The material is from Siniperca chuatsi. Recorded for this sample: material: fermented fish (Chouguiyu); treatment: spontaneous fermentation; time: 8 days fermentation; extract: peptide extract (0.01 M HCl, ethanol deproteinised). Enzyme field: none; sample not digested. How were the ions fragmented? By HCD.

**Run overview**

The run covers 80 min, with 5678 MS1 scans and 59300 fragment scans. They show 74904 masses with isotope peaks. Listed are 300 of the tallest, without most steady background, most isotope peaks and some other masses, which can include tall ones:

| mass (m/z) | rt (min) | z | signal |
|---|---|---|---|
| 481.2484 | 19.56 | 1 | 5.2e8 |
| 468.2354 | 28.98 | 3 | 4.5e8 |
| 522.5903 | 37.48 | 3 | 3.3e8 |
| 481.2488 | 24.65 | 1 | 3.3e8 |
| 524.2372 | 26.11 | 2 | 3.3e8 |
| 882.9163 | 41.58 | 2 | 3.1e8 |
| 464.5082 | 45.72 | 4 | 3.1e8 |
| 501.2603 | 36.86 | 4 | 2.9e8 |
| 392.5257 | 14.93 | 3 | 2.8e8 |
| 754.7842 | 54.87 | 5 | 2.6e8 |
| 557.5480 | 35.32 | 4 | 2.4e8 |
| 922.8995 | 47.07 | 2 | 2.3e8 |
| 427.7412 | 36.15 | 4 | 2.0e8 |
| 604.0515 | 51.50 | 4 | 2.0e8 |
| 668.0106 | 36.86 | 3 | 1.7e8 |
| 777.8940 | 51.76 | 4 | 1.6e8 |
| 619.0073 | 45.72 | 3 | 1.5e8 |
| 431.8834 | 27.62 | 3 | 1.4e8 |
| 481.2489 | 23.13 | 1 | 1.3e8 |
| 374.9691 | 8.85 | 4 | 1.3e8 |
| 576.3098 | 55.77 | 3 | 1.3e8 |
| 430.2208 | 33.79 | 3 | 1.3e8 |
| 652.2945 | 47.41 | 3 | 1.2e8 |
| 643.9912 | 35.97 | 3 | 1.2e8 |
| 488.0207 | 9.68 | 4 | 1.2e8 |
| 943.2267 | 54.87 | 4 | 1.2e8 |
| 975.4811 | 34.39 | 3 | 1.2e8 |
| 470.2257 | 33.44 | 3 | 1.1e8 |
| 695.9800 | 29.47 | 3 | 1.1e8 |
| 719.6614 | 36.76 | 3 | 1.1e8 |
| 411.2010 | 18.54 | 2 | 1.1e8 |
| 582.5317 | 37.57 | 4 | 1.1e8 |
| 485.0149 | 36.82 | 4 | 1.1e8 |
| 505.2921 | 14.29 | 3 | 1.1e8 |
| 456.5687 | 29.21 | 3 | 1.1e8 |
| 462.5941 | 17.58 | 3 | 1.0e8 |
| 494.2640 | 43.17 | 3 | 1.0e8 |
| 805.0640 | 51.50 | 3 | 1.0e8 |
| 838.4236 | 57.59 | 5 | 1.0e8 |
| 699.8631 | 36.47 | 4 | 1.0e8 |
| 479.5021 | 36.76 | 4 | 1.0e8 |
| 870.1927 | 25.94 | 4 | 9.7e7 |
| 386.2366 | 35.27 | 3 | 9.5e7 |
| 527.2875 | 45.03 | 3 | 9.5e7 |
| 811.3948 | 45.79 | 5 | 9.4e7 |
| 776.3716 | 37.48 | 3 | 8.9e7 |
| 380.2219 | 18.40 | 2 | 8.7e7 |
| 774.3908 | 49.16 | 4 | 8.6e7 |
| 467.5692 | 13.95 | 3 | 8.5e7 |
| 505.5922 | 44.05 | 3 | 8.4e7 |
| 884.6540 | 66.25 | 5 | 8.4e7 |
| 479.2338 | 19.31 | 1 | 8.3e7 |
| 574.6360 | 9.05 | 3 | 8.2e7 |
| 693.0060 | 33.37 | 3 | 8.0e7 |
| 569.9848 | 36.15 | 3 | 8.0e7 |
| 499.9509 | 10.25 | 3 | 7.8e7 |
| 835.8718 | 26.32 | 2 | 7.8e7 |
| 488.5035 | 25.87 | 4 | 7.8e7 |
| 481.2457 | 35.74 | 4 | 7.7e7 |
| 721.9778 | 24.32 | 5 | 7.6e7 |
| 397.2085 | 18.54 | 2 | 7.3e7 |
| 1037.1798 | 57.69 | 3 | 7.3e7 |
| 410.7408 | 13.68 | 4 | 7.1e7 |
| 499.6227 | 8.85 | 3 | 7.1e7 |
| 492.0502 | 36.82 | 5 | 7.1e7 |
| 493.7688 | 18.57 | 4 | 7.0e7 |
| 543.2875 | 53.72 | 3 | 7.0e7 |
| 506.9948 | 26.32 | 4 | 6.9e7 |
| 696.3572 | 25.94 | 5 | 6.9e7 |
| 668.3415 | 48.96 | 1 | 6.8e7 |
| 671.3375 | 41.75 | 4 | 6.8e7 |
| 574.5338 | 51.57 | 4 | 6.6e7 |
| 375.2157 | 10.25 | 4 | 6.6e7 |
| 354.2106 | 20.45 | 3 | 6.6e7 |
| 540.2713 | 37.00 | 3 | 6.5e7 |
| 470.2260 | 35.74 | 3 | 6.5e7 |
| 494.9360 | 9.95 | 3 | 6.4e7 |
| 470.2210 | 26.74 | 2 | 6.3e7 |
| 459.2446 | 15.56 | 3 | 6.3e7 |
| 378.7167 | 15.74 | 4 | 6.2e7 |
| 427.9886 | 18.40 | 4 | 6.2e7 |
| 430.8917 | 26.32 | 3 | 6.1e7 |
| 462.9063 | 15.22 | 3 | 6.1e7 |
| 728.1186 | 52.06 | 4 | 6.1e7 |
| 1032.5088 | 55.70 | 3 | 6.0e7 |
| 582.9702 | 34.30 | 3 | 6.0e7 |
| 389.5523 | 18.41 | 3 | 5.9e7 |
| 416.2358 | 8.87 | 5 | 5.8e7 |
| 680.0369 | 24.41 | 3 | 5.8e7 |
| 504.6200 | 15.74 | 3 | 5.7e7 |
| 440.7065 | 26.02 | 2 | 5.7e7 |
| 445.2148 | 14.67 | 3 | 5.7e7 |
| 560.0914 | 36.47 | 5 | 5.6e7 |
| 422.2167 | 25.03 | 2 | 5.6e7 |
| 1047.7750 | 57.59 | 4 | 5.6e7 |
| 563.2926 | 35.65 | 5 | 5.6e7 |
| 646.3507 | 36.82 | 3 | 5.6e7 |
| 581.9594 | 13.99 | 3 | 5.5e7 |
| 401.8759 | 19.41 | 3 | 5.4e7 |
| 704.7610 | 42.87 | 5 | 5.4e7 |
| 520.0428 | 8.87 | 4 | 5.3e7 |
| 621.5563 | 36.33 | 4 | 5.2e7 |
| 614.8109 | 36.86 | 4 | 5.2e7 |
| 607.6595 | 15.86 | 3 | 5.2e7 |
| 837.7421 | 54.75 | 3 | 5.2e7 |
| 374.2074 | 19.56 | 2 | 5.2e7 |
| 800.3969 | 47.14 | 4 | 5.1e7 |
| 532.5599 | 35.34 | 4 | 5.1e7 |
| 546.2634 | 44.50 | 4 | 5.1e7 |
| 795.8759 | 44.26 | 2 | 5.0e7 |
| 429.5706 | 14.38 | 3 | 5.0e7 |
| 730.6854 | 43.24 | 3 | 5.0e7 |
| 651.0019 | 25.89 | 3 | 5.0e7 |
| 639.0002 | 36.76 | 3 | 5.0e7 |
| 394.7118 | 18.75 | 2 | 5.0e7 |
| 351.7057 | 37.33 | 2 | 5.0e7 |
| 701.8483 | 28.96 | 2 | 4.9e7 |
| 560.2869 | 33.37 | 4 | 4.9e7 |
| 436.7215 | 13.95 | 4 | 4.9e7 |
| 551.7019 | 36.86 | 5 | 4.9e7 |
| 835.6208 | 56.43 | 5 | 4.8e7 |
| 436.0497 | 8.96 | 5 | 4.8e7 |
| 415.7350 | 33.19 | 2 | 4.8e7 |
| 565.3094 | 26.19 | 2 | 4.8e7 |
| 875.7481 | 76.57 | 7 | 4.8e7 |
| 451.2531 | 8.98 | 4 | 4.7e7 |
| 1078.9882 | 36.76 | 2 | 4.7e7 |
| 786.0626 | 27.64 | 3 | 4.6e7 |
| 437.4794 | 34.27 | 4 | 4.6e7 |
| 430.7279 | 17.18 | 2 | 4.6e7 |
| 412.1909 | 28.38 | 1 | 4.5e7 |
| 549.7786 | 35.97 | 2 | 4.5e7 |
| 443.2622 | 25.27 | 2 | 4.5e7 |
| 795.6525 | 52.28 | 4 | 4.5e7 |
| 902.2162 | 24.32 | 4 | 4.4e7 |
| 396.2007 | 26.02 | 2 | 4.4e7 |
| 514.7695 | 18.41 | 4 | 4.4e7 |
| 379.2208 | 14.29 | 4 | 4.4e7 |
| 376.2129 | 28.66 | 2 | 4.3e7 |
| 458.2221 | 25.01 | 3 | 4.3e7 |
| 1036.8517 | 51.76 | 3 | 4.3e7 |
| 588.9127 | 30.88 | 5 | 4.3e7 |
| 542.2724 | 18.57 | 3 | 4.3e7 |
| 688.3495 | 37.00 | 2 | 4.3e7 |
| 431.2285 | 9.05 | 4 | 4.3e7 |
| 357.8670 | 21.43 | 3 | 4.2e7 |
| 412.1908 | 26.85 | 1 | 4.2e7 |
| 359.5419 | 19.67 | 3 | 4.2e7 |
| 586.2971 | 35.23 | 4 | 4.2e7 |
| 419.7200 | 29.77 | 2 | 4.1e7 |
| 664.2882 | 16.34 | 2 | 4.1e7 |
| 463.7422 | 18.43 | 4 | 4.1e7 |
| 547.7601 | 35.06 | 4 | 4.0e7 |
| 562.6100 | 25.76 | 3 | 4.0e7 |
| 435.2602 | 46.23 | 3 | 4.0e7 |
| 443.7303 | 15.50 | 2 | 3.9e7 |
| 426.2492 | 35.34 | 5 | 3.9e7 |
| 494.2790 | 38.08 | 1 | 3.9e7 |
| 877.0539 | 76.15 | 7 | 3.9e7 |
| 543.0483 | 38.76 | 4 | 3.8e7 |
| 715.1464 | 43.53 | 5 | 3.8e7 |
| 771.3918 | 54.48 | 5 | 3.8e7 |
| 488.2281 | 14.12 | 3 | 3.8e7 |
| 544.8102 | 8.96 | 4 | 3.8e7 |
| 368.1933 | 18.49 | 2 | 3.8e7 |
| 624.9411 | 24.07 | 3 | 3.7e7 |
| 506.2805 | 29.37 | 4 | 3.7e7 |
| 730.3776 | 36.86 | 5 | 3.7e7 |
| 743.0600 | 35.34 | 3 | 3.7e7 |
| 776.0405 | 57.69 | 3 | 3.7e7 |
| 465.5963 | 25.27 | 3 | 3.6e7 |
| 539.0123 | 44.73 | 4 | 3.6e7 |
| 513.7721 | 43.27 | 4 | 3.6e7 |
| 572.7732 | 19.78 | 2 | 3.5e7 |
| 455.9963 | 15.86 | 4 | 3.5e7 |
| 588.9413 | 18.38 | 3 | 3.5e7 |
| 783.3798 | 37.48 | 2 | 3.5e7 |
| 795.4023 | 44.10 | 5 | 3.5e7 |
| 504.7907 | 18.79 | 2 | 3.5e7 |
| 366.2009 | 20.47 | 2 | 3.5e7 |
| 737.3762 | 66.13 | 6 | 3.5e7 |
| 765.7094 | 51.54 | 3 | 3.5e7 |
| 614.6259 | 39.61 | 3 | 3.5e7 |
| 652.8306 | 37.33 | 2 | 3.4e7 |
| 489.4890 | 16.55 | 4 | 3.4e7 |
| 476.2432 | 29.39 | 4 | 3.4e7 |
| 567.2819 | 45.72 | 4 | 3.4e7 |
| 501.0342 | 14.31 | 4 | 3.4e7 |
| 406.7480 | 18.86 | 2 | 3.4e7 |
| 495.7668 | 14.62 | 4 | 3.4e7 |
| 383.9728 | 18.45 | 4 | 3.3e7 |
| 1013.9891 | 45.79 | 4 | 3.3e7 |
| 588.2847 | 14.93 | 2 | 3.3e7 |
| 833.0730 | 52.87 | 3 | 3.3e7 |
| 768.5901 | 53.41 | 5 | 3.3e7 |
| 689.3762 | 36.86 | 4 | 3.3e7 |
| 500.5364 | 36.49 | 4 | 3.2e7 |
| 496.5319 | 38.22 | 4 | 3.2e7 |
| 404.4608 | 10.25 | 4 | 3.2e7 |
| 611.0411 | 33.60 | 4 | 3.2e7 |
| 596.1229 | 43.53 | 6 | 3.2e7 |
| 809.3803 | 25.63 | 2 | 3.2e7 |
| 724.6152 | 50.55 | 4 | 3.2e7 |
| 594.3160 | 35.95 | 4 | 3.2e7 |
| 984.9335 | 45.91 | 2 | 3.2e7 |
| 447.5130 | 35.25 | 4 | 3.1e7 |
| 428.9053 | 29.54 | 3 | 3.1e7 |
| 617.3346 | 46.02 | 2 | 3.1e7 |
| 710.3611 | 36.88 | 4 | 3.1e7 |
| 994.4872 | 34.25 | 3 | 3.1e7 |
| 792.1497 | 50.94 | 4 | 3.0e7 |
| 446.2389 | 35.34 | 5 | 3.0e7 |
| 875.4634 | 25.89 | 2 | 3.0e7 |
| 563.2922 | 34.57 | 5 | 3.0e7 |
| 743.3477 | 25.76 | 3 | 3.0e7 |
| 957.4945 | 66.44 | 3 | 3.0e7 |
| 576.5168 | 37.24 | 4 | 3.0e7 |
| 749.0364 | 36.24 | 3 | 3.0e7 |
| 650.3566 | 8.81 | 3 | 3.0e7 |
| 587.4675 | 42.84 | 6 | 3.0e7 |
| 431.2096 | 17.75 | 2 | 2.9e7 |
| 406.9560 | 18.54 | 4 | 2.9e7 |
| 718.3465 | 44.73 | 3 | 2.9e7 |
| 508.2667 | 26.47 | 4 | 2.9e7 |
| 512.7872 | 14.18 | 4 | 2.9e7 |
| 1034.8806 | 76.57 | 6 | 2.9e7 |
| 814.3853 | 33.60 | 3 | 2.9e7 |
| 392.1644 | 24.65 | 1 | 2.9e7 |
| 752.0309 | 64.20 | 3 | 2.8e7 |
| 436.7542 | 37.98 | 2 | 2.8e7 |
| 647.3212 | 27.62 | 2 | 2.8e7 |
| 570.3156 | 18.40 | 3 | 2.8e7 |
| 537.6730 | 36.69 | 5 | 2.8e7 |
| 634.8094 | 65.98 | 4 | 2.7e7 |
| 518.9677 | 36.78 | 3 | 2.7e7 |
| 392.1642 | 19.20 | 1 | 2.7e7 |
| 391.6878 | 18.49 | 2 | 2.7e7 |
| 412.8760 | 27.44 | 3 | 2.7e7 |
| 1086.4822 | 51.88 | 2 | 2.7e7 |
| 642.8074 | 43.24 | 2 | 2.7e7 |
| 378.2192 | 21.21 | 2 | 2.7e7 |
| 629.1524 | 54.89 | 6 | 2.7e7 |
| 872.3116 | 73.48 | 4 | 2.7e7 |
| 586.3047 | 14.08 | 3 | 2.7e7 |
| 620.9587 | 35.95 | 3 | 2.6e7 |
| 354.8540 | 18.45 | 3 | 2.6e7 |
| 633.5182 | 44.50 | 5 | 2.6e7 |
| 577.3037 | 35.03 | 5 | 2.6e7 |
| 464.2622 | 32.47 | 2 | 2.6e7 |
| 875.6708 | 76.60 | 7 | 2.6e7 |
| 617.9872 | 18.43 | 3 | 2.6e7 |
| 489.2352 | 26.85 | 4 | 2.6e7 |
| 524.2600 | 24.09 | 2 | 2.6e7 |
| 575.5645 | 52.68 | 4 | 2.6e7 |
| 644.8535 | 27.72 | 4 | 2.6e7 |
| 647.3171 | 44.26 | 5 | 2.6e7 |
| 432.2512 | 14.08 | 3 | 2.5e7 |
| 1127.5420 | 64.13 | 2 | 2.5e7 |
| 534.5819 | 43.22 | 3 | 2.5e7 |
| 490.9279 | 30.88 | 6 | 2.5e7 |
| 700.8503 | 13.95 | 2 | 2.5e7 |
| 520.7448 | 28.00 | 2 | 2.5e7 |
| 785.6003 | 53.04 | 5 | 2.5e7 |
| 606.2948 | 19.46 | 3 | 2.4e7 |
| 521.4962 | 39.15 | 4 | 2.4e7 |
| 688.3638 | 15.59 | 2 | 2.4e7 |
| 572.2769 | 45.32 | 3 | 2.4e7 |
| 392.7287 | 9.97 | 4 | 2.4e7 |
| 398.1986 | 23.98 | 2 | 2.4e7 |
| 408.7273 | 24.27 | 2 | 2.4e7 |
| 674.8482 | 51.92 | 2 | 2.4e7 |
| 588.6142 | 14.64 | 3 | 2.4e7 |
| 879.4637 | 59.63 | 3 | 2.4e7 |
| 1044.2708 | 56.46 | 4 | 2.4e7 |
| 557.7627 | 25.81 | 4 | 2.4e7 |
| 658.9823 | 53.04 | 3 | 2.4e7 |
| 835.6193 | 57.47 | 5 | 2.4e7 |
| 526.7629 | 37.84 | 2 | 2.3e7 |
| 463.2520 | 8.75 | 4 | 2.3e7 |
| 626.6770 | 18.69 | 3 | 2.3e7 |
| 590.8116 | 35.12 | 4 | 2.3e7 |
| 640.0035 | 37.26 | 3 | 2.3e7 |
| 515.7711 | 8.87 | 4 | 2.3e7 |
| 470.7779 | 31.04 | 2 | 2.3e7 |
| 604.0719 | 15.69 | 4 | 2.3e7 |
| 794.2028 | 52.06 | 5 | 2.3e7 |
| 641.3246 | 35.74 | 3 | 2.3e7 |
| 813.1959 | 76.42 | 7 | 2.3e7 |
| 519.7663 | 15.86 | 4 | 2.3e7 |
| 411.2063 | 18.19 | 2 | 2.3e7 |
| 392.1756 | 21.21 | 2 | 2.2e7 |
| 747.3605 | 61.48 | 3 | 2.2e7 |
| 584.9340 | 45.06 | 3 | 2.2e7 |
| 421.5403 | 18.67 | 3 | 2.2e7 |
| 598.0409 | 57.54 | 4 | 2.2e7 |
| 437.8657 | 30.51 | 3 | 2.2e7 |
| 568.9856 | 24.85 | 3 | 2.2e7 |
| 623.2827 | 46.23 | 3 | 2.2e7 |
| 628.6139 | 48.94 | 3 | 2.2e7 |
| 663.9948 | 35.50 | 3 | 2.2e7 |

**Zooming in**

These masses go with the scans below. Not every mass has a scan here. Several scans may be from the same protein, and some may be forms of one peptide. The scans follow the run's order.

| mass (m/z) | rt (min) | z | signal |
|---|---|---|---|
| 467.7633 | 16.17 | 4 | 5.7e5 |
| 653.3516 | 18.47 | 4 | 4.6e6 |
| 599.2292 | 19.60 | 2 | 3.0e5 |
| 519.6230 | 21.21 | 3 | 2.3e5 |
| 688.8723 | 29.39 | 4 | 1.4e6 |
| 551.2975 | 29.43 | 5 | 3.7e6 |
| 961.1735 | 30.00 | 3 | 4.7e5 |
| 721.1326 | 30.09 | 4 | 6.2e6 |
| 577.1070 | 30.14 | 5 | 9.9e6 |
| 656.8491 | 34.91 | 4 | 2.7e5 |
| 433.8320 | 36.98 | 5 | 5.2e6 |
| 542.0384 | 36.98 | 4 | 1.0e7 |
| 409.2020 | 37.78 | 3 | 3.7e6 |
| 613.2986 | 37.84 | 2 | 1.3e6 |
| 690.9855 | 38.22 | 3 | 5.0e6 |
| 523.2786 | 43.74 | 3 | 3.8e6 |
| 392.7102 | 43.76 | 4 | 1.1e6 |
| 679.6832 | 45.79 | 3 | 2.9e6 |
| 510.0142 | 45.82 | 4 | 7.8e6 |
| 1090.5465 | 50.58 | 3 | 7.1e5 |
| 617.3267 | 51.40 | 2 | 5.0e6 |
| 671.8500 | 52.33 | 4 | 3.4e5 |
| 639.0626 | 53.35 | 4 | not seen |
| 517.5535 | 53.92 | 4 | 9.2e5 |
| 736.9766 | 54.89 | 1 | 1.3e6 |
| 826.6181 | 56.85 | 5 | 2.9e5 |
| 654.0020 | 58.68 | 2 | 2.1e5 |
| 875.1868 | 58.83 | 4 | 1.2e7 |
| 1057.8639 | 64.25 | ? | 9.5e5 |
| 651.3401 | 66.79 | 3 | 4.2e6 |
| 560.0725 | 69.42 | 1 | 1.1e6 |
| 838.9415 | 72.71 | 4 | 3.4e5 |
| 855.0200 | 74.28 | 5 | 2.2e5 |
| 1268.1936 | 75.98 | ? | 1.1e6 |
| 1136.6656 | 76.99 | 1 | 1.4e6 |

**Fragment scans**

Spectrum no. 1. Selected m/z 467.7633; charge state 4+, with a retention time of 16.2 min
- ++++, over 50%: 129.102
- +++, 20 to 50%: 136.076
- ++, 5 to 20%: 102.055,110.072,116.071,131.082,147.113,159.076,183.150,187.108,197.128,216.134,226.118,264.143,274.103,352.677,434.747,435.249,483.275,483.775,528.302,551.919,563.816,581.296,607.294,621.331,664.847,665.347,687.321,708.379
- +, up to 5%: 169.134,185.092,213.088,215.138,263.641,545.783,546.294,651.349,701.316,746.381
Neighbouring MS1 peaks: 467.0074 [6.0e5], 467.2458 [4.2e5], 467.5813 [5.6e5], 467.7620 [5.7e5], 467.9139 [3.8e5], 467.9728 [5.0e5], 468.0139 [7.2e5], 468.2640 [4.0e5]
Rank 1: KNPLPTKETIEQERKG
Chance of being right: 60%
Could also be: another sequence or form - 40%
Protein: Thymosin beta (A0A8T9JBE4, Siniperca chuatsi), if the peptide is right
Interpreted peaks: y(12)²⁺ = 708.379, imm. E = 102.055, b(2)-NH3 = 226.118, y(2)-NH3 = 187.108, y(6) = 746.381, y(11)-NH3²⁺ = 651.349

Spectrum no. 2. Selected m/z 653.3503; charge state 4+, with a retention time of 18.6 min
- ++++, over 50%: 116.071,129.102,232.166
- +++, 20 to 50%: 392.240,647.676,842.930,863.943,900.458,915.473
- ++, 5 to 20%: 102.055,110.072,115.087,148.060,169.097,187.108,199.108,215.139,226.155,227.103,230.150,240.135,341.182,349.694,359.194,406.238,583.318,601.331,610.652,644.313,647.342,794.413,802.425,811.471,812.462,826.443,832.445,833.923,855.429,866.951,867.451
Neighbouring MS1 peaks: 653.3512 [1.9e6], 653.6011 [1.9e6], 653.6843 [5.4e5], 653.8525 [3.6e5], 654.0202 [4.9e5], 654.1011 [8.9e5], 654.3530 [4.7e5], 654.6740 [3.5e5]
Rank 1: TKEKNPLPTKETIEQERKGDATP
Chance of being right: 90%
Protein: Thymosin beta (A0A8T9JBE4, Siniperca chuatsi)
Interpreted peaks: y(1) = 116.071, y(16)²⁺ = 900.458, y(15)-H2O²⁺ = 842.930, b(2) = 230.150, b(22)³⁺ = 832.445, b(7)²⁺ = 406.238, b(3)-H2O = 341.182, y(2)-H2O = 199.108, b(5) = 601.331, b(6)²⁺ = 349.694, y(8)-H2O = 855.429, b(5)-H2O = 583.318, imm. E = 102.055, b(3) = 359.194, b(7) = 811.471, y(21)³⁺ = 794.413

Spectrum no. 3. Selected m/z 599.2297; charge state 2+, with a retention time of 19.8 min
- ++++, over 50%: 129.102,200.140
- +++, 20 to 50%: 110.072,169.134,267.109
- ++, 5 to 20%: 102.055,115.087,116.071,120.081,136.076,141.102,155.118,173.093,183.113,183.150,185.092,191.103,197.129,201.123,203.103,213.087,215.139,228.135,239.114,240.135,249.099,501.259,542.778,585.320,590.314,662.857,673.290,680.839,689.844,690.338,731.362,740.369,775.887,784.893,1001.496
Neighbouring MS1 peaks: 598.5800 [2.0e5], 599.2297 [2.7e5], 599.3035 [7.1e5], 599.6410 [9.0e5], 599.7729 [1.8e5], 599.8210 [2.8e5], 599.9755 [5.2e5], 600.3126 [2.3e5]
Rank 1: no peptide assigned

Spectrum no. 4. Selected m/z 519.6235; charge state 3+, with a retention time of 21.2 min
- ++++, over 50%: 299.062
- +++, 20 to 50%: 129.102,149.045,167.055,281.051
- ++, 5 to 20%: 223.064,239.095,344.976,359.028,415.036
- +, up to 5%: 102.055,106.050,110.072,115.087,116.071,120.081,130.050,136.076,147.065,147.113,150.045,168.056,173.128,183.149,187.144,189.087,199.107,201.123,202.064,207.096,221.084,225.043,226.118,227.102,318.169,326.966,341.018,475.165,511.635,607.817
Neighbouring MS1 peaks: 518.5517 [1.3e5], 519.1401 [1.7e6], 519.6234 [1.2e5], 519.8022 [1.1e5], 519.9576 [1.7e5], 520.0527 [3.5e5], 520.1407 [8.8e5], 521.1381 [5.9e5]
Rank 1: KLTPEEEEVLNKK
Chance of being right: 55%
Could also be: another sequence or form - 45%
Protein: 40S ribosomal protein S8 (Q2KKZ7, Siniperca chuatsi), if the peptide is right
Interpreted peaks: y(1)-H2O = 129.102, imm. E = 102.055, y(10)²⁺ = 607.817, y(1) = 147.113

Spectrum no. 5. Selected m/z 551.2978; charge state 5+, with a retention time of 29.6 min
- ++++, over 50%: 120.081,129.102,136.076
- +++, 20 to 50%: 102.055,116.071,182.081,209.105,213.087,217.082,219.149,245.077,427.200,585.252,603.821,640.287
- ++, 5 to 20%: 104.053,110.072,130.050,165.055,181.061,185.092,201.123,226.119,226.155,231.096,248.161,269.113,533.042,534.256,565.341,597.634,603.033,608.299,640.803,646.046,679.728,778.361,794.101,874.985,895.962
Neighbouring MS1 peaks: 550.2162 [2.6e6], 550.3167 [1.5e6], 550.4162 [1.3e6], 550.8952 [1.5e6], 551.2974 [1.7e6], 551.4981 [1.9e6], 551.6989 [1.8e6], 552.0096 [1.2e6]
Rank 1: [Acetyl]-SDKPDMTEIARFDKTKLKKTETK
Chance of being right: 90%
Protein: Thymosin beta (A0A8T9JBE4, Siniperca chuatsi)
Interpreted peaks: y(1)-H2O = 129.102, imm. F = 120.081, a(2) = 217.082, a(1) = 102.055, b(5) = 585.252, b(2) = 245.077, y(2)-NH3²⁺ = 116.071, y(16)³⁺ = 646.046, y(17)³⁺ = 679.728, y(15)³⁺ = 603.033, imm. M = 104.053, y(2) = 248.161, b(1) = 130.050, y(20)³⁺ = 794.101, y(14)³⁺ = 565.341

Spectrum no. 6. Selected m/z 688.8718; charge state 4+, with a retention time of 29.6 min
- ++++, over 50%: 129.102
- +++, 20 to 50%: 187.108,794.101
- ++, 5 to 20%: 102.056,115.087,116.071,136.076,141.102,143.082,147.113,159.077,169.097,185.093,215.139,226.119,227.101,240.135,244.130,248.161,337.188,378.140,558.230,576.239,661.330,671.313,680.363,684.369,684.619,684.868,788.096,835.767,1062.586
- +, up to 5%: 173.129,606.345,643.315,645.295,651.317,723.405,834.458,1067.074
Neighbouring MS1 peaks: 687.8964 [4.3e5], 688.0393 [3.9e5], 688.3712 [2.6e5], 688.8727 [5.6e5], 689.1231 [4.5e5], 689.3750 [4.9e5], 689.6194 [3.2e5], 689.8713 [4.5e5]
Rank 1: [Acetyl]-SDKPDMTEIARFDKTKLKKTETK
Chance of being right: 60%
Could also be: another sequence or form - 40%
Protein: Thymosin beta (A0A8T9JBE4, Siniperca chuatsi), if the peptide is right
Interpreted peaks: y(1)-H2O = 129.102, y(20)³⁺ = 794.101, precursor-NH3⁴⁺ isotope = 684.868, y(2) = 248.161, y(2)-NH3²⁺ = 116.071, precursor-NH3⁴⁺ = 684.619, precursor-H2O⁴⁺ = 684.369, b(4)-NH3²⁺ = 227.101, a(1) = 102.056, y(1) = 147.113, b(21)³⁺ = 835.767, y(5) = 606.345, y(18)³⁺ = 723.405

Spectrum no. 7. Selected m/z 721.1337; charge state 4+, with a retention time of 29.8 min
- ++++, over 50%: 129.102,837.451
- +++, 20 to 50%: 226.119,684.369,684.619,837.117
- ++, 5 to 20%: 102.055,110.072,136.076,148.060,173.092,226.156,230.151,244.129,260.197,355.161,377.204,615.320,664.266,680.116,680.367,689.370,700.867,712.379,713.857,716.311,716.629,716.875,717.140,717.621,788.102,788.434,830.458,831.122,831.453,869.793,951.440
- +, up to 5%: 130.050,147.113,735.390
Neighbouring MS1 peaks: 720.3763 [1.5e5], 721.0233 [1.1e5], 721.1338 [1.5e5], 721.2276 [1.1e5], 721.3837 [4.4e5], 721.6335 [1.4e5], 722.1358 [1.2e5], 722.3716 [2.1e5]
Compared with scan 5, this peptide measures about 129.05 Da heavier. Shared peaks include that scan's b(1). Shifted by that mass, divided by the ion's charge: that scan's y(2) to 377.204 (y(3) here), y(20)³⁺ to 837.117 (y(21)³⁺ here).
Rank 1: [Acetyl]-SDKPDMTEIARFDKTKLKKTETKE
Chance of being right: 55%
Could also be: another sequence or form - 45%
Protein: Thymosin beta (A0A8T9JBE4, Siniperca chuatsi), if the peptide is right
Interpreted peaks: y(21)³⁺ isotope = 837.451, y(21)³⁺ = 837.117, precursor-NH3⁴⁺ = 716.875, y(1) = 148.060, a(1) = 102.055, precursor-H2O⁴⁺ = 716.629, b(3)-H2O = 355.161, y(3) = 377.204, y(6) = 735.390, b(1) = 130.050

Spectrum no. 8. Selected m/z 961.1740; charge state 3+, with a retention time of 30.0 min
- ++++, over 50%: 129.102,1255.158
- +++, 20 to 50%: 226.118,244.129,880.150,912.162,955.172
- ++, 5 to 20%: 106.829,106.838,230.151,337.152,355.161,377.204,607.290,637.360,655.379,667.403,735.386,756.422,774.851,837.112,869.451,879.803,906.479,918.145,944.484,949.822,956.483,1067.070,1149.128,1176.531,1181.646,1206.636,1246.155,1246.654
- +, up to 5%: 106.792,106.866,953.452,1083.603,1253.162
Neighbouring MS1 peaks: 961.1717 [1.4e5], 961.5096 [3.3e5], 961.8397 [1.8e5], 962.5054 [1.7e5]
Rank 1: [Acetyl]-SDKPDMTEIARFDKTKLKKTETKE
Chance of being right: 85%
Could also be: another sequence or form - 15%
Protein: Thymosin beta (A0A8T9JBE4, Siniperca chuatsi)
Interpreted peaks: y(21)²⁺ = 1255.158, precursor-H2O³⁺ = 955.172, b(3)-H2O = 355.161, y(21)-NH3²⁺ = 1246.654, y(11)²⁺ = 667.403, y(6) = 735.386, b(13)²⁺ = 774.851, y(20)²⁺ = 1206.636, y(3) = 377.204, y(21)³⁺ = 837.112, y(19)²⁺ = 1149.128, y(5) = 607.290, y(21)-H2O²⁺ = 1246.155, y(18)²⁺ = 1083.603, b(21)²⁺ = 1253.162

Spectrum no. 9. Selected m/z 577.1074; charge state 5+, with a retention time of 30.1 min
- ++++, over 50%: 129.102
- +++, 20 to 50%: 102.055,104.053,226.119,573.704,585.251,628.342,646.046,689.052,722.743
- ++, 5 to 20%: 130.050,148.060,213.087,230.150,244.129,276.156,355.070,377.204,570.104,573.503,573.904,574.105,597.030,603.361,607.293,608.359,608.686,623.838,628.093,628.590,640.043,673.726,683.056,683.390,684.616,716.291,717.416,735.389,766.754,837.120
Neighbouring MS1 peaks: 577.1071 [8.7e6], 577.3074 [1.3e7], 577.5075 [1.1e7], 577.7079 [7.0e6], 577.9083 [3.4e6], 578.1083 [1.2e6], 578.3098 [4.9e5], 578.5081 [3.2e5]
The same neutral mass as scan 8, in a different charge state and at about the same time. Recurring here: that scan's y(3), y(5), y(6) and y(21)³⁺.
Rank 1: [Acetyl]-SDKPDMTEIARFDKTKLKKTETKE
Chance of being right: 99%
Protein: Thymosin beta (A0A8T9JBE4, Siniperca chuatsi)
Interpreted peaks: b(5) = 585.251, y(16)³⁺ = 646.046, imm. M = 104.053, a(1) = 102.055, y(18)³⁺ = 722.743, precursor-NH3⁵⁺ = 573.704, b(1) = 130.050, internal DK = 244.129, precursor-NH3⁵⁺ isotope = 573.904, y(1) = 148.060, y(21)³⁺ = 837.120, b(6) = 716.291, precursor-H2O⁵⁺ = 573.503, internal PD = 213.087, internal KT = 230.150, precursor-NH3⁵⁺ 2nd isotope = 574.105, y(3) = 377.204, y(10)²⁺ = 603.361, y(2) = 276.156, y(5) = 607.293, y(6) = 735.389

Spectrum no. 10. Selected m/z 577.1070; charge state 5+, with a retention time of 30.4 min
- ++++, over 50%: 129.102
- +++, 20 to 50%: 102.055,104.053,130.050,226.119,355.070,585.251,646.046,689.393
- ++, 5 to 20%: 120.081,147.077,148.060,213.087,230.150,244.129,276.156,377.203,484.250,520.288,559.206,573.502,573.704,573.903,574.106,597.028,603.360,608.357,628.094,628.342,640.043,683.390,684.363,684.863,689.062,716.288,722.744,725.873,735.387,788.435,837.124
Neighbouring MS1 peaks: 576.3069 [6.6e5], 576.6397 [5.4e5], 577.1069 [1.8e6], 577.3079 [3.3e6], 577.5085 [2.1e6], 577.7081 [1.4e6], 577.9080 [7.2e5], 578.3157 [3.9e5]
The same neutral mass as scan 8, in a different charge state and at about the same time. Shared peaks include that scan's y(3), y(6) and y(21)³⁺.
Rank 1: [Acetyl]-SDKPDMTEIARFDKTKLKKTETKE
Chance of being right: 99%
Protein: Thymosin beta (A0A8T9JBE4, Siniperca chuatsi)
Interpreted peaks: b(5) = 585.251, y(17)³⁺ isotope = 689.393, a(1) = 102.055, b(1) = 130.050, imm. M = 104.053, y(16)³⁺ = 646.046, y(18)³⁺ = 722.744, y(17)³⁺ = 689.062, precursor-NH3⁵⁺ = 573.704, y(1) = 148.060, precursor-NH3⁵⁺ isotope = 573.903, internal DK = 244.129, precursor-H2O⁵⁺ = 573.502, b(6) = 716.288, internal PD = 213.087, y(15)³⁺ = 608.357, imm. F = 120.081, internal KT = 230.150, y(21)³⁺ = 837.124, y(3) = 377.203, y(6) = 735.387, precursor-NH3⁵⁺ 2nd isotope = 574.106, y(10)²⁺ = 603.360, y(2) = 276.156

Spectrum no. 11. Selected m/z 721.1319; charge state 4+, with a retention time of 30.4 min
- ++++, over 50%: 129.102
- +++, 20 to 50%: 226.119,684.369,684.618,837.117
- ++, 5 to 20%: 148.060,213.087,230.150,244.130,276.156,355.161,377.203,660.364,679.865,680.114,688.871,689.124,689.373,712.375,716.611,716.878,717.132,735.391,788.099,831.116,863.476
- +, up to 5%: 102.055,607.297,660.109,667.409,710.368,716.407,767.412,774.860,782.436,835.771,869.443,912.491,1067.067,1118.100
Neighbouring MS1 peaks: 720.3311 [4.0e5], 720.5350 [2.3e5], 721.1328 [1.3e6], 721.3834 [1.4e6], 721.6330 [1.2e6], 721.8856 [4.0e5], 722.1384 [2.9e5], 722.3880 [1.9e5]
Same neutral mass as scan 10, at another charge and at about the same time. Recurring here: scan 10's y(1), y(2), y(3), y(6) and y(21)³⁺.
Rank 1: [Acetyl]-SDKPDMTEIARFDKTKLKKTETKE
Chance of being right: 90%
Protein: Thymosin beta (A0A8T9JBE4, Siniperca chuatsi)
Interpreted peaks: y(21)³⁺ = 837.117, precursor-NH3⁴⁺ = 716.878, precursor-NH3⁴⁺ isotope = 717.132, y(1) = 148.060, y(3) = 377.203, y(22)⁴⁺ isotope = 660.364, b(3)-H2O = 355.161, y(7) = 863.476, y(23)⁴⁺ 2nd isotope = 689.373, y(6) = 735.391, y(2) = 276.156, y(23)⁴⁺ isotope = 689.124, y(23)⁴⁺ = 688.871, a(1) = 102.055, y(11)²⁺ = 667.409, y(5) = 607.297, b(13)²⁺ = 774.860, b(21)³⁺ = 835.771, b(22)³⁺ = 869.443, y(12)-NH3²⁺ = 716.407, y(22)⁴⁺ = 660.109

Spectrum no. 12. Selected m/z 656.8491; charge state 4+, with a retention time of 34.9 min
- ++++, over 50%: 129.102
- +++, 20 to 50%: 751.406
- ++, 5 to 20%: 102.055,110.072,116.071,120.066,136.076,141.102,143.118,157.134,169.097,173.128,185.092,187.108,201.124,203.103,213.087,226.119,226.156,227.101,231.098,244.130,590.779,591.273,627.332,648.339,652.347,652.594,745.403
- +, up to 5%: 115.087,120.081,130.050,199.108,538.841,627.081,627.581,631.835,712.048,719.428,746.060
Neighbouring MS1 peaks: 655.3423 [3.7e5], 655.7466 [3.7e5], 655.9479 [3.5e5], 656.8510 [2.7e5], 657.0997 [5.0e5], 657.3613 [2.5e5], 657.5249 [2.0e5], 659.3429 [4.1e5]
Compared with scan 8, the neutral mass is about 257.13 Da lighter. Moved by the same mass, divided by the ion's charge: scan 8's y(3) to 120.066 (y(1) here), y(11)²⁺ to 538.841 (y(9)²⁺ here), y(21)³⁺ to 751.406 (y(19)³⁺ here).
Rank 1: [Acetyl]-SDKPDMTEIARFDKTKLKKTET
Chance of being right: 60%
Could also be: another sequence or form - 40%
Protein: Thymosin beta (A0A8T9JBE4, Siniperca chuatsi), if the peptide is right
Interpreted peaks: y(19)³⁺ = 751.406, precursor-NH3⁴⁺ = 652.594, precursor-H2O⁴⁺ = 652.347, a(1) = 102.055, y(2)-H2O = 231.098, y(1) = 120.066, b(4)-NH3²⁺ = 227.101, imm. F = 120.081, b(1) = 130.050, y(9)²⁺ = 538.841, y(6) = 719.428

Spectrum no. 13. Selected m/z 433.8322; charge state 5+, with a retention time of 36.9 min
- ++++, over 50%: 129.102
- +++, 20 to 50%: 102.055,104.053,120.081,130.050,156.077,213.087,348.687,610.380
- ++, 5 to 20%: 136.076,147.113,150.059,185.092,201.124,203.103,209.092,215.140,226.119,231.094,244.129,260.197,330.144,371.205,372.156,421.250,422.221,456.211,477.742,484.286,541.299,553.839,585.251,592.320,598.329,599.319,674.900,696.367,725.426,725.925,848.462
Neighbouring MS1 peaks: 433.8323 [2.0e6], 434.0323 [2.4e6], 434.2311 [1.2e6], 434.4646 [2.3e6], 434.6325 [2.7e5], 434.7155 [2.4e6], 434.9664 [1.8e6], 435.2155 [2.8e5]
Compared with scan 5, this peptide measures about 587.33 Da lighter. Recurring here: that scan's b(1) and b(5). Moved by the same mass, divided by the ion's charge: that scan's y(20)³⁺ to 598.329 (y(15)³⁺ here).
Rank 1: [Acetyl]-SDKPDMTEIARFDKTKLK
Chance of being right: 99%
Protein: Thymosin beta (A0A8T9JBE4, Siniperca chuatsi)
Interpreted peaks: y(1)-H2O = 129.102, imm. F = 120.081, a(1) = 102.055, b(1) = 130.050, y(10)²⁺ = 610.380, imm. M = 104.053, y(11)²⁺ = 674.900, y(9)²⁺ = 553.839, y(15)³⁺ = 598.329, y(2) = 260.197, y(12)²⁺ isotope = 725.925, y(1) = 147.113, b(5) = 585.251, y(12)²⁺ = 725.426, y(14)²⁺ = 848.462, internal DKPD = 456.211

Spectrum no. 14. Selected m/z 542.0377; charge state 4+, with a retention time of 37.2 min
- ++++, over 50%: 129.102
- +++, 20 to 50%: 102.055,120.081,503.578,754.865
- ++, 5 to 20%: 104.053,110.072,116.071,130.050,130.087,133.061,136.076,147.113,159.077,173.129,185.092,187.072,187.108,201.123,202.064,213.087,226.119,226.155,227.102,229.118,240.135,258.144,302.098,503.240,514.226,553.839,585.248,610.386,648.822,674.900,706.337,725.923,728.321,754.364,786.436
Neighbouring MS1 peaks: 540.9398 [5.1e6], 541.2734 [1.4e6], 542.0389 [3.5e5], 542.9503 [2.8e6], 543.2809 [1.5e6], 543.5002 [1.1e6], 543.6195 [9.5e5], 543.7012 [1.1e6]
Same neutral mass as scan 13, in a different charge state and at about the same time. Recurring here: scan 13's b(1), b(5), y(1), y(9)²⁺, y(10)²⁺ and y(11)²⁺.
Rank 1: [Acetyl]-SDKPDMTEIARFDKTKLK
Chance of being right: 90%
Protein: Thymosin beta (A0A8T9JBE4, Siniperca chuatsi)
Interpreted peaks: y(1)-H2O = 129.102, imm. F = 120.081, a(1) = 102.055, y(1) = 147.113, imm. M = 104.053, b(5) = 585.248, y(10)²⁺ = 610.386, y(1)-NH3 = 130.087, y(11)²⁺ = 674.900, b(4)-NH3²⁺ = 227.102, b(1) = 130.050, y(9)²⁺ = 553.839

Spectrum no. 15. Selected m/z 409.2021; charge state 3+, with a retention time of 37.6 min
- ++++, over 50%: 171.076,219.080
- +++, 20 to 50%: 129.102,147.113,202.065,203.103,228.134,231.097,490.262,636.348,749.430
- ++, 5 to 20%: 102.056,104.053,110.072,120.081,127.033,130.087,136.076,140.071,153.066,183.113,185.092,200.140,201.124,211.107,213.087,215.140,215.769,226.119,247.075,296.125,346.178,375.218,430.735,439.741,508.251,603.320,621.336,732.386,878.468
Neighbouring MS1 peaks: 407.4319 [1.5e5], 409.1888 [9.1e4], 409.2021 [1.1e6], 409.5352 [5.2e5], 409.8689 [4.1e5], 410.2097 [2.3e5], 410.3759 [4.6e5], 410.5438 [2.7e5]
Rank 1: DMTEIARFDK
Chance of being right: 99%
Protein: Thymosin beta (A0A8T9JBE4, Siniperca chuatsi)
Interpreted peaks: a(2) = 219.080, internal TE = 231.097, internal TE-CO = 203.103, y(6) = 749.430, y(5) = 636.348, y(8)²⁺ = 490.262, y(1)-H2O = 129.102, y(1) = 147.113, y(6)²⁺ = 375.218, y(1)-NH3 = 130.087, y(7)-H2O²⁺ = 430.735, imm. F = 120.081, imm. M = 104.053, y(7)²⁺ = 439.741, imm. E = 102.056, b(2) = 247.075, internal TE-H2O = 213.087, y(7) = 878.468

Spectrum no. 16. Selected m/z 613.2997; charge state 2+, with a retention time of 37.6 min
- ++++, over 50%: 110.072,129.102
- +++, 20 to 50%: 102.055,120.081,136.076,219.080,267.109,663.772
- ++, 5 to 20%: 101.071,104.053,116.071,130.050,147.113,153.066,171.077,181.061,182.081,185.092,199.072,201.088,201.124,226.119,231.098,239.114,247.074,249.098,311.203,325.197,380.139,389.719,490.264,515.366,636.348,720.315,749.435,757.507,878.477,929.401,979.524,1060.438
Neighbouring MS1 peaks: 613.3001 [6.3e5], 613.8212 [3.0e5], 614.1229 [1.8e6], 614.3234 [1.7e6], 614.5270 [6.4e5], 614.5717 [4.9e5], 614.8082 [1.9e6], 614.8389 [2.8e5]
The same neutral mass as scan 15, in a different charge state and at about the same time. Shared peaks include scan 15's b(2), y(1), y(5), y(6), y(7) and y(8)²⁺.
Rank 1: DMTEIARFDK
Chance of being right: 99%
Protein: Thymosin beta (A0A8T9JBE4, Siniperca chuatsi)
Interpreted peaks: y(1)-H2O = 129.102, imm. E = 102.055, imm. F = 120.081, a(2) = 219.080, b(2) = 247.074, y(8) = 979.524, imm. M = 104.053, y(5) = 636.348, y(6) = 749.435, y(8)²⁺ = 490.264, y(1) = 147.113, y(7) = 878.477

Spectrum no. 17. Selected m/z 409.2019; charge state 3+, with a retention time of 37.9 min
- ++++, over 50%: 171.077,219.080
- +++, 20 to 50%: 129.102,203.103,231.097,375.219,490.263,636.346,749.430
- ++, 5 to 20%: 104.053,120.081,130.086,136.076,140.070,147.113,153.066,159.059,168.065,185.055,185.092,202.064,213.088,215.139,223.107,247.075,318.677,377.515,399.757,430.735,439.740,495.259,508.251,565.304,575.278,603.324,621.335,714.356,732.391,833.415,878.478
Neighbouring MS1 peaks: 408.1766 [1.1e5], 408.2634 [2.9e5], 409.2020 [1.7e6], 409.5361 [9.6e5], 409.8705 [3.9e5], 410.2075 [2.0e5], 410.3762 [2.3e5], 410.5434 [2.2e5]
Same precursor as scan 15 and at about the same time. The peaks in common include scan 15's b(2), y(1), y(5), y(6), y(6)²⁺, y(7), y(7)²⁺ and y(8)²⁺.
Rank 1: DMTEIARFDK
Chance of being right: 99%
Protein: Thymosin beta (A0A8T9JBE4, Siniperca chuatsi)
Interpreted peaks: a(2) = 219.080, internal TE-CO = 203.103, y(6) = 749.430, internal TE = 231.097, y(8)²⁺ = 490.263, y(5) = 636.346, y(1)-H2O = 129.102, y(6)²⁺ = 375.219, y(7)-H2O²⁺ = 430.735, y(1) = 147.113, y(1)-NH3 = 130.086, y(7)²⁺ = 439.740, imm. M = 104.053, b(2) = 247.075, y(7) = 878.478, internal TE-H2O = 213.088, imm. F = 120.081, y(5)²⁺ = 318.677, y(4) = 565.304

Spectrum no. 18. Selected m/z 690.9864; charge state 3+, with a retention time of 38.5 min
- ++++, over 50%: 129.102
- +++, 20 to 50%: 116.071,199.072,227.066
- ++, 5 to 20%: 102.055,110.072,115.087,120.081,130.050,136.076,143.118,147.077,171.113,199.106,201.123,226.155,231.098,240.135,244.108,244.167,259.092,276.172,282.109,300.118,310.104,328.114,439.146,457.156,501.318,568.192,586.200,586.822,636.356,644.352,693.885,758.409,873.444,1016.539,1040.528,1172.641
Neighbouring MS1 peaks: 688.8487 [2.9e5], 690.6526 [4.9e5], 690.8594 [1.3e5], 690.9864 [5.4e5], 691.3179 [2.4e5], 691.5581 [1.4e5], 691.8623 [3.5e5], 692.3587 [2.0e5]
Rank 1: unidentified

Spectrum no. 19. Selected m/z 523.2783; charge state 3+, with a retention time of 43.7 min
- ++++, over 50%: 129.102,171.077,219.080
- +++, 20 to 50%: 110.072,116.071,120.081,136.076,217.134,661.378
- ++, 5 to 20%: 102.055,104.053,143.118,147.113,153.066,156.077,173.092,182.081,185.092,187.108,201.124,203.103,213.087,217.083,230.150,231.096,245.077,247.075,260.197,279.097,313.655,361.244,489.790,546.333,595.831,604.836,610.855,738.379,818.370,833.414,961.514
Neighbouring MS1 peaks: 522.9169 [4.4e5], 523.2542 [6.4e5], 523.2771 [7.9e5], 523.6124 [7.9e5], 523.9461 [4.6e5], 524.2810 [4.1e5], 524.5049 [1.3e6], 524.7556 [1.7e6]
Against scan 15, this peptide measures about 342.23 Da heavier. The peaks in common include scan 15's b(2). Shifted by that mass, divided by the ion's charge: that scan's y(6)²⁺ to 546.333 (y(9)²⁺ here), y(7)²⁺ to 610.855 (y(10)²⁺ here), y(8)²⁺ to 661.378 (y(11)²⁺ here).
Rank 1: DMTEIARFDKTKL
Chance of being right: 99%
Protein: Thymosin beta (A0A8T9JBE4, Siniperca chuatsi)
Interpreted peaks: a(2) = 219.080, imm. F = 120.081, y(11)²⁺ = 661.378, y(2) = 260.197, b(2) = 247.075, imm. M = 104.053, y(9)²⁺ = 546.333, imm. E = 102.055, y(10)²⁺ = 610.855, y(8)²⁺ = 489.790, y(3) = 361.244

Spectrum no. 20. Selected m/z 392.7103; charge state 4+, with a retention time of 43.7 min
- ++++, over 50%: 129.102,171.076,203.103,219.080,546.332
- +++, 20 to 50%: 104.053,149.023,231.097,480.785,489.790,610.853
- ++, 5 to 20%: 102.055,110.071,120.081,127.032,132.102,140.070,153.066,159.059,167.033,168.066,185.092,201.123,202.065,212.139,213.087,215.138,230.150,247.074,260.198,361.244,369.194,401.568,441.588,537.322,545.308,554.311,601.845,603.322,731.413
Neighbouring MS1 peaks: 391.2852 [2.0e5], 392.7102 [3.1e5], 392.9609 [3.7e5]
Same neutral mass as scan 19, in a different charge state and at about the same time. Shared peaks include that scan's b(2), y(2), y(3), y(8)²⁺, y(9)²⁺ and y(10)²⁺.
Rank 1: DMTEIARFDKTKL
Chance of being right: 99%
Protein: Thymosin beta (A0A8T9JBE4, Siniperca chuatsi)
Interpreted peaks: a(2) = 219.080, y(9)²⁺ = 546.332, y(8)²⁺ = 489.790, y(8)-H2O²⁺ = 480.785, y(10)²⁺ = 610.853, imm. M = 104.053, imm. F = 120.081, y(2) = 260.198, imm. E = 102.055, y(10)-H2O²⁺ = 601.845, y(9)-H2O²⁺ = 537.322, y(3) = 361.244, b(2) = 247.074, y(1) = 132.102

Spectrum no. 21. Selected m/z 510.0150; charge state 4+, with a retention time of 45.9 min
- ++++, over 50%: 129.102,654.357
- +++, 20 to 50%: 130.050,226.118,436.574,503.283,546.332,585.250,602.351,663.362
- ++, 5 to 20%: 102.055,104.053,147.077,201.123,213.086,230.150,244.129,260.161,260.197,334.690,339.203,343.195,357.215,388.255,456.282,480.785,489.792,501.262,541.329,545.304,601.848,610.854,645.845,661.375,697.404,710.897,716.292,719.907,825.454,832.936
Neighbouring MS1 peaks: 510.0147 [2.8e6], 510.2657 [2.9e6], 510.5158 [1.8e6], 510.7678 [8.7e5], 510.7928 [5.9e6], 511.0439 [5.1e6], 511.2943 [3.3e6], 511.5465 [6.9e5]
Compared with scan 14, this peptide measures about 128.09 Da lighter. Shared peaks include that scan's b(1) and b(5). Moved by the same mass, divided by the ion's charge: scan 14's y(9)²⁺ to 489.792 (y(8)²⁺ here), y(10)²⁺ to 546.332 (y(9)²⁺ here), y(11)²⁺ to 610.854 (y(10)²⁺ here).
Rank 1: [Acetyl]-SDKPDMTEIARFDKTKL
Chance of being right: 99%
Protein: Thymosin beta (A0A8T9JBE4, Siniperca chuatsi)
Interpreted peaks: b(5) = 585.250, b(1) = 130.050, y(9)²⁺ = 546.332, imm. M = 104.053, y(10)²⁺ = 610.854, a(1) = 102.055, y(8)²⁺ = 489.792, y(11)²⁺ = 661.375, y(2) = 260.197, y(8)-H2O²⁺ = 480.785, y(14)²⁺ = 832.936, b(6) = 716.292, y(10)-H2O²⁺ = 601.848

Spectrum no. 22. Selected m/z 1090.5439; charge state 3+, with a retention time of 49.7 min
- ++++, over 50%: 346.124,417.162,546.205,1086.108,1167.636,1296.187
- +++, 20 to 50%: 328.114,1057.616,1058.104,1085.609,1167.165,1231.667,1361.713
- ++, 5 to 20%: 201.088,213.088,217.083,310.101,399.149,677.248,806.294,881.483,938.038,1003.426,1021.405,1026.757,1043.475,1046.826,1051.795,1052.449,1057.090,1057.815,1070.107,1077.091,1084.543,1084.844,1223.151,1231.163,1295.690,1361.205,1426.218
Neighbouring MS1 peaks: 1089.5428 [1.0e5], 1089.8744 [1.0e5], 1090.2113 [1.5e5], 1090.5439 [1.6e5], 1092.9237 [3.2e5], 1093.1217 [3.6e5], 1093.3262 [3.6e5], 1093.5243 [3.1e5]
Rank 1: unknown

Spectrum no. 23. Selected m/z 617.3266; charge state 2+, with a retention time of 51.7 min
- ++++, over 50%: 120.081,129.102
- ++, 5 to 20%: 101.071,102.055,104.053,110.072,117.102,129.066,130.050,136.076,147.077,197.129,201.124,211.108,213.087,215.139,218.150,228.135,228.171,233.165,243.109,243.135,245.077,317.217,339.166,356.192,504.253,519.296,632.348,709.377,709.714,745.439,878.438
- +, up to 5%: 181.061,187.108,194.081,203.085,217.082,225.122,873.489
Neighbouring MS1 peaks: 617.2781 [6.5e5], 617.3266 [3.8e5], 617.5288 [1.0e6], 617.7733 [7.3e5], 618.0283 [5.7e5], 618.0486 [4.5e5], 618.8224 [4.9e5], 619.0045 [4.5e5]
Rank 1: unidentified

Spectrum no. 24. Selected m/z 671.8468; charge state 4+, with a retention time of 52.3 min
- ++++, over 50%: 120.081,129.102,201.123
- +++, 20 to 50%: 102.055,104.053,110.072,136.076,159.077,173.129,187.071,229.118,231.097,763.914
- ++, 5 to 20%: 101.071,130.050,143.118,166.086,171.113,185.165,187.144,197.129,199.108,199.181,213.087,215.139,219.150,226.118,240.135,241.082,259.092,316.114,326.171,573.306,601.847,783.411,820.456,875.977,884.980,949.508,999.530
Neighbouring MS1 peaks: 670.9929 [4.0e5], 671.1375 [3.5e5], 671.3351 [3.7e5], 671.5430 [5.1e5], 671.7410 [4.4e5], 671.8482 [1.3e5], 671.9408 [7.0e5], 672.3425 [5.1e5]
Rank 1: no reliable match

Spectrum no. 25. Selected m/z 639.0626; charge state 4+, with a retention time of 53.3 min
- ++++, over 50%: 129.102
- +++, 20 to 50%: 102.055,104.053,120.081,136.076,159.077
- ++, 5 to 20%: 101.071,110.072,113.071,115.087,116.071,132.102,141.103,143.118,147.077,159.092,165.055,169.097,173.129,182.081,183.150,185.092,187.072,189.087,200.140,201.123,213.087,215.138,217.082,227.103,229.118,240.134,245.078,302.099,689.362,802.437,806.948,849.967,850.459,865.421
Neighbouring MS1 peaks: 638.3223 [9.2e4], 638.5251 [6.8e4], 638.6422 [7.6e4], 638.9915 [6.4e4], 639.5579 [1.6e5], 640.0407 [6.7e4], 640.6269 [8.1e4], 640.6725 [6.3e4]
Rank 1: unknown

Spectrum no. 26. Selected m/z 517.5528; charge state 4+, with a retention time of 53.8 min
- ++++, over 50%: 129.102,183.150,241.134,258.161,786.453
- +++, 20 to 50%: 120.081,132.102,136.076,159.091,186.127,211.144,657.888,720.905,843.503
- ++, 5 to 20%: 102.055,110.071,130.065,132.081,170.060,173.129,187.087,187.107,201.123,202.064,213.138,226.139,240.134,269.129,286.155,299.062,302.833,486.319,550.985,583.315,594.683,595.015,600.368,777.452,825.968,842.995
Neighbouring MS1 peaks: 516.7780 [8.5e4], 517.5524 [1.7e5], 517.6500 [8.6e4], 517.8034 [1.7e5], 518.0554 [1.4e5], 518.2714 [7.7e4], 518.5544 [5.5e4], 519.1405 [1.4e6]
Rank 1: no confident match

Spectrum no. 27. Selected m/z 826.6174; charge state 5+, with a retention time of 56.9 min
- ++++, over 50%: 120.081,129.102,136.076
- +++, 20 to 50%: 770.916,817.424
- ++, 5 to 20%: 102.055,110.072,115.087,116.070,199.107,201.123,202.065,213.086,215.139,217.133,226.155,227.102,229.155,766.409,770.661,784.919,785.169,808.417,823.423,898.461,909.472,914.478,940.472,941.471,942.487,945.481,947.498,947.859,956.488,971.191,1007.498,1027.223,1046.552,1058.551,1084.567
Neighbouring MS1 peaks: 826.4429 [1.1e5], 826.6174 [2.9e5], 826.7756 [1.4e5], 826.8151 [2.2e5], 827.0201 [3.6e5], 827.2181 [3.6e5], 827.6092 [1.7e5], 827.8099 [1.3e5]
Rank 1: no reliable match

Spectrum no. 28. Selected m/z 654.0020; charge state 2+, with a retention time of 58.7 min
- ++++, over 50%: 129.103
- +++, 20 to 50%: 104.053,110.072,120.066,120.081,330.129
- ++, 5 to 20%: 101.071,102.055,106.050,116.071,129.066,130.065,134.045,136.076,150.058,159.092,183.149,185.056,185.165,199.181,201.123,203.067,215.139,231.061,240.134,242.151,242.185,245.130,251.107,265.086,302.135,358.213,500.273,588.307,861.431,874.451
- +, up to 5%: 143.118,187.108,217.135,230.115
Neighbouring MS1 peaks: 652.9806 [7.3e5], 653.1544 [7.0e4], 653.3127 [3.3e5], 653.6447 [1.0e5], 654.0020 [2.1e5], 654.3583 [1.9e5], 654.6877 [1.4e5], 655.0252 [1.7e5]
Rank 1: unknown

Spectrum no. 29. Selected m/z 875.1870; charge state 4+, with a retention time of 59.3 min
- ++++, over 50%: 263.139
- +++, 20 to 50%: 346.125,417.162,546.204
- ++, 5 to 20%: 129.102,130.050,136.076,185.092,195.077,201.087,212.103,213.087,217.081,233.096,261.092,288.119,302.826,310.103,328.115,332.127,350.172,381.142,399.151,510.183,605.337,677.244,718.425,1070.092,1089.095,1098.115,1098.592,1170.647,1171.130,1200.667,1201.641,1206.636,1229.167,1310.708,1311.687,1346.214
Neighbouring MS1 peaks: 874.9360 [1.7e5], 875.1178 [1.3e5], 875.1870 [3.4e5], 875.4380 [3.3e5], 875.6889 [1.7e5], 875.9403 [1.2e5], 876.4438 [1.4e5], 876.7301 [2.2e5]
Rank 1: no confident match

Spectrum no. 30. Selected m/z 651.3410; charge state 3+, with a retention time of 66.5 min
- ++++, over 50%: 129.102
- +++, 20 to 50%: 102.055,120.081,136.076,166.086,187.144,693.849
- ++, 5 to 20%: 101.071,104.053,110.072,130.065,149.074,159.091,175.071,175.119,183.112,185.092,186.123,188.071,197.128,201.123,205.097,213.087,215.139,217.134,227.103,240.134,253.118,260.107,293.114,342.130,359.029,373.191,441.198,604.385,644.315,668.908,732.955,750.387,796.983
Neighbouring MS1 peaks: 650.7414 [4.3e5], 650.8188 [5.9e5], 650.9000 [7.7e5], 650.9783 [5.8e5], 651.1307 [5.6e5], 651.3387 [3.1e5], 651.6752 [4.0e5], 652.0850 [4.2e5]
Rank 1: no peptide assigned

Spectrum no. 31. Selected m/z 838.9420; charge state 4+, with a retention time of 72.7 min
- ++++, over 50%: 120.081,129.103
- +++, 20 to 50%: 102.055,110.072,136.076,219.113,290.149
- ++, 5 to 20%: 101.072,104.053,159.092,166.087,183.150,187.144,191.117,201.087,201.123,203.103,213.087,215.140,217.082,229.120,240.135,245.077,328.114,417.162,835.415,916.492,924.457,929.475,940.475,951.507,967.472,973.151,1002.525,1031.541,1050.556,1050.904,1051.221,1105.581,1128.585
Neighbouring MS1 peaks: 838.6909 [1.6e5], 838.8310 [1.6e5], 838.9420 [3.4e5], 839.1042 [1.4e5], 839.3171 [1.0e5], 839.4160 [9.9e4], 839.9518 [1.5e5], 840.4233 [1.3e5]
Rank 1: unassigned

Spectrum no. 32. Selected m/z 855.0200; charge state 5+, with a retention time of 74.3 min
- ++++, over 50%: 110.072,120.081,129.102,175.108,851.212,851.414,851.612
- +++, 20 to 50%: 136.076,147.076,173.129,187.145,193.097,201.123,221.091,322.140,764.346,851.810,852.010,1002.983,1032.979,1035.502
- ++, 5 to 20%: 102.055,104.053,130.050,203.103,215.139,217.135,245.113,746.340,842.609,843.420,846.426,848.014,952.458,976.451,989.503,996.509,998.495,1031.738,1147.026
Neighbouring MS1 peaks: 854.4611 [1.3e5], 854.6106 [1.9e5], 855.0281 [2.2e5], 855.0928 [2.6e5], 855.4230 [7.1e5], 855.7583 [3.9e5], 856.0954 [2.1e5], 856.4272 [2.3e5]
Rank 1: no reliable match

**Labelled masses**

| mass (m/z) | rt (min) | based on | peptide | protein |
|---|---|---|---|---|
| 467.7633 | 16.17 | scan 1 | KNPLPTKETIEQERKG (uncertain) | Thymosin beta (A0A8T9JBE4), if the peptide is right |
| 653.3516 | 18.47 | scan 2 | TKEKNPLPTKETIEQERKGDATP | Thymosin beta (A0A8T9JBE4) |
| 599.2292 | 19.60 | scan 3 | unknown | - |
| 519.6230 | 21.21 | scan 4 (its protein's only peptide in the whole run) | KLTPEEEEVLNKK (uncertain) | 40S ribosomal protein S8 (Q2KKZ7), if the peptide is right (rests on one peptide) |
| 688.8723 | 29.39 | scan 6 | [Acetyl]-SDKPDMTEIARFDKTKLKKTETK (uncertain) | Thymosin beta (A0A8T9JBE4), if the peptide is right |
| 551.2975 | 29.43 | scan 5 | [Acetyl]-SDKPDMTEIARFDKTKLKKTETK | Thymosin beta (A0A8T9JBE4) |
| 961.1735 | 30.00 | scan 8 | [Acetyl]-SDKPDMTEIARFDKTKLKKTETKE | Thymosin beta (A0A8T9JBE4) |
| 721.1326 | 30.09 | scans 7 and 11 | [Acetyl]-SDKPDMTEIARFDKTKLKKTETKE | Thymosin beta (A0A8T9JBE4) |
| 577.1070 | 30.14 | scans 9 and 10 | [Acetyl]-SDKPDMTEIARFDKTKLKKTETKE | Thymosin beta (A0A8T9JBE4) |
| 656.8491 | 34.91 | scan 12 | [Acetyl]-SDKPDMTEIARFDKTKLKKTET (uncertain) | Thymosin beta (A0A8T9JBE4), if the peptide is right |
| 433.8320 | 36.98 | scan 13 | [Acetyl]-SDKPDMTEIARFDKTKLK | Thymosin beta (A0A8T9JBE4) |
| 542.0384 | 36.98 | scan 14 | [Acetyl]-SDKPDMTEIARFDKTKLK | Thymosin beta (A0A8T9JBE4) |
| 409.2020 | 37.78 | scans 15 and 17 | DMTEIARFDK | Thymosin beta (A0A8T9JBE4) |
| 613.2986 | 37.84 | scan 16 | DMTEIARFDK | Thymosin beta (A0A8T9JBE4) |
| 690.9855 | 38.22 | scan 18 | unknown | - |
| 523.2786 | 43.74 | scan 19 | DMTEIARFDKTKL | Thymosin beta (A0A8T9JBE4) |
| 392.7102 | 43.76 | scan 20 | DMTEIARFDKTKL | Thymosin beta (A0A8T9JBE4) |
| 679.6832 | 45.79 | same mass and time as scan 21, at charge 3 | [Acetyl]-SDKPDMTEIARFDKTKL | Thymosin beta (A0A8T9JBE4) |
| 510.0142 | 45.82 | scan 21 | [Acetyl]-SDKPDMTEIARFDKTKL | Thymosin beta (A0A8T9JBE4) |
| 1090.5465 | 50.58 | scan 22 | unknown | - |
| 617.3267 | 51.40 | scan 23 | unknown | - |
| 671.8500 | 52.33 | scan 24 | unknown | - |
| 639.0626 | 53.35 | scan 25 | unknown | - |
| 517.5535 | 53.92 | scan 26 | unknown | - |
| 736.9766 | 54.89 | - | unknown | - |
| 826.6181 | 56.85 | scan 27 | unknown | - |
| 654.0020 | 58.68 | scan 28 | unknown | - |
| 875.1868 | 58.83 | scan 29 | unknown | - |
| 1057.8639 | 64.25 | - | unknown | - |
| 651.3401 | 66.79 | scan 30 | unknown | - |
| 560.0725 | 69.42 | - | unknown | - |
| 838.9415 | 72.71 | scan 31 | unknown | - |
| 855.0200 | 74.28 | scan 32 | unknown | - |
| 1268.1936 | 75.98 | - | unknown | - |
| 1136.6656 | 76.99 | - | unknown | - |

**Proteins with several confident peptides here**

- Scans 2, 5, 8, 9, 10, 11, 13, 14, 15, 16, 17, 19, 20 and 21: 7 peptides of Thymosin beta (A0A8T9JBE4, Siniperca chuatsi). These scans cover residues 2-45 of its 45 residues. Scans 1, 6, 7 and 12 may belong here too.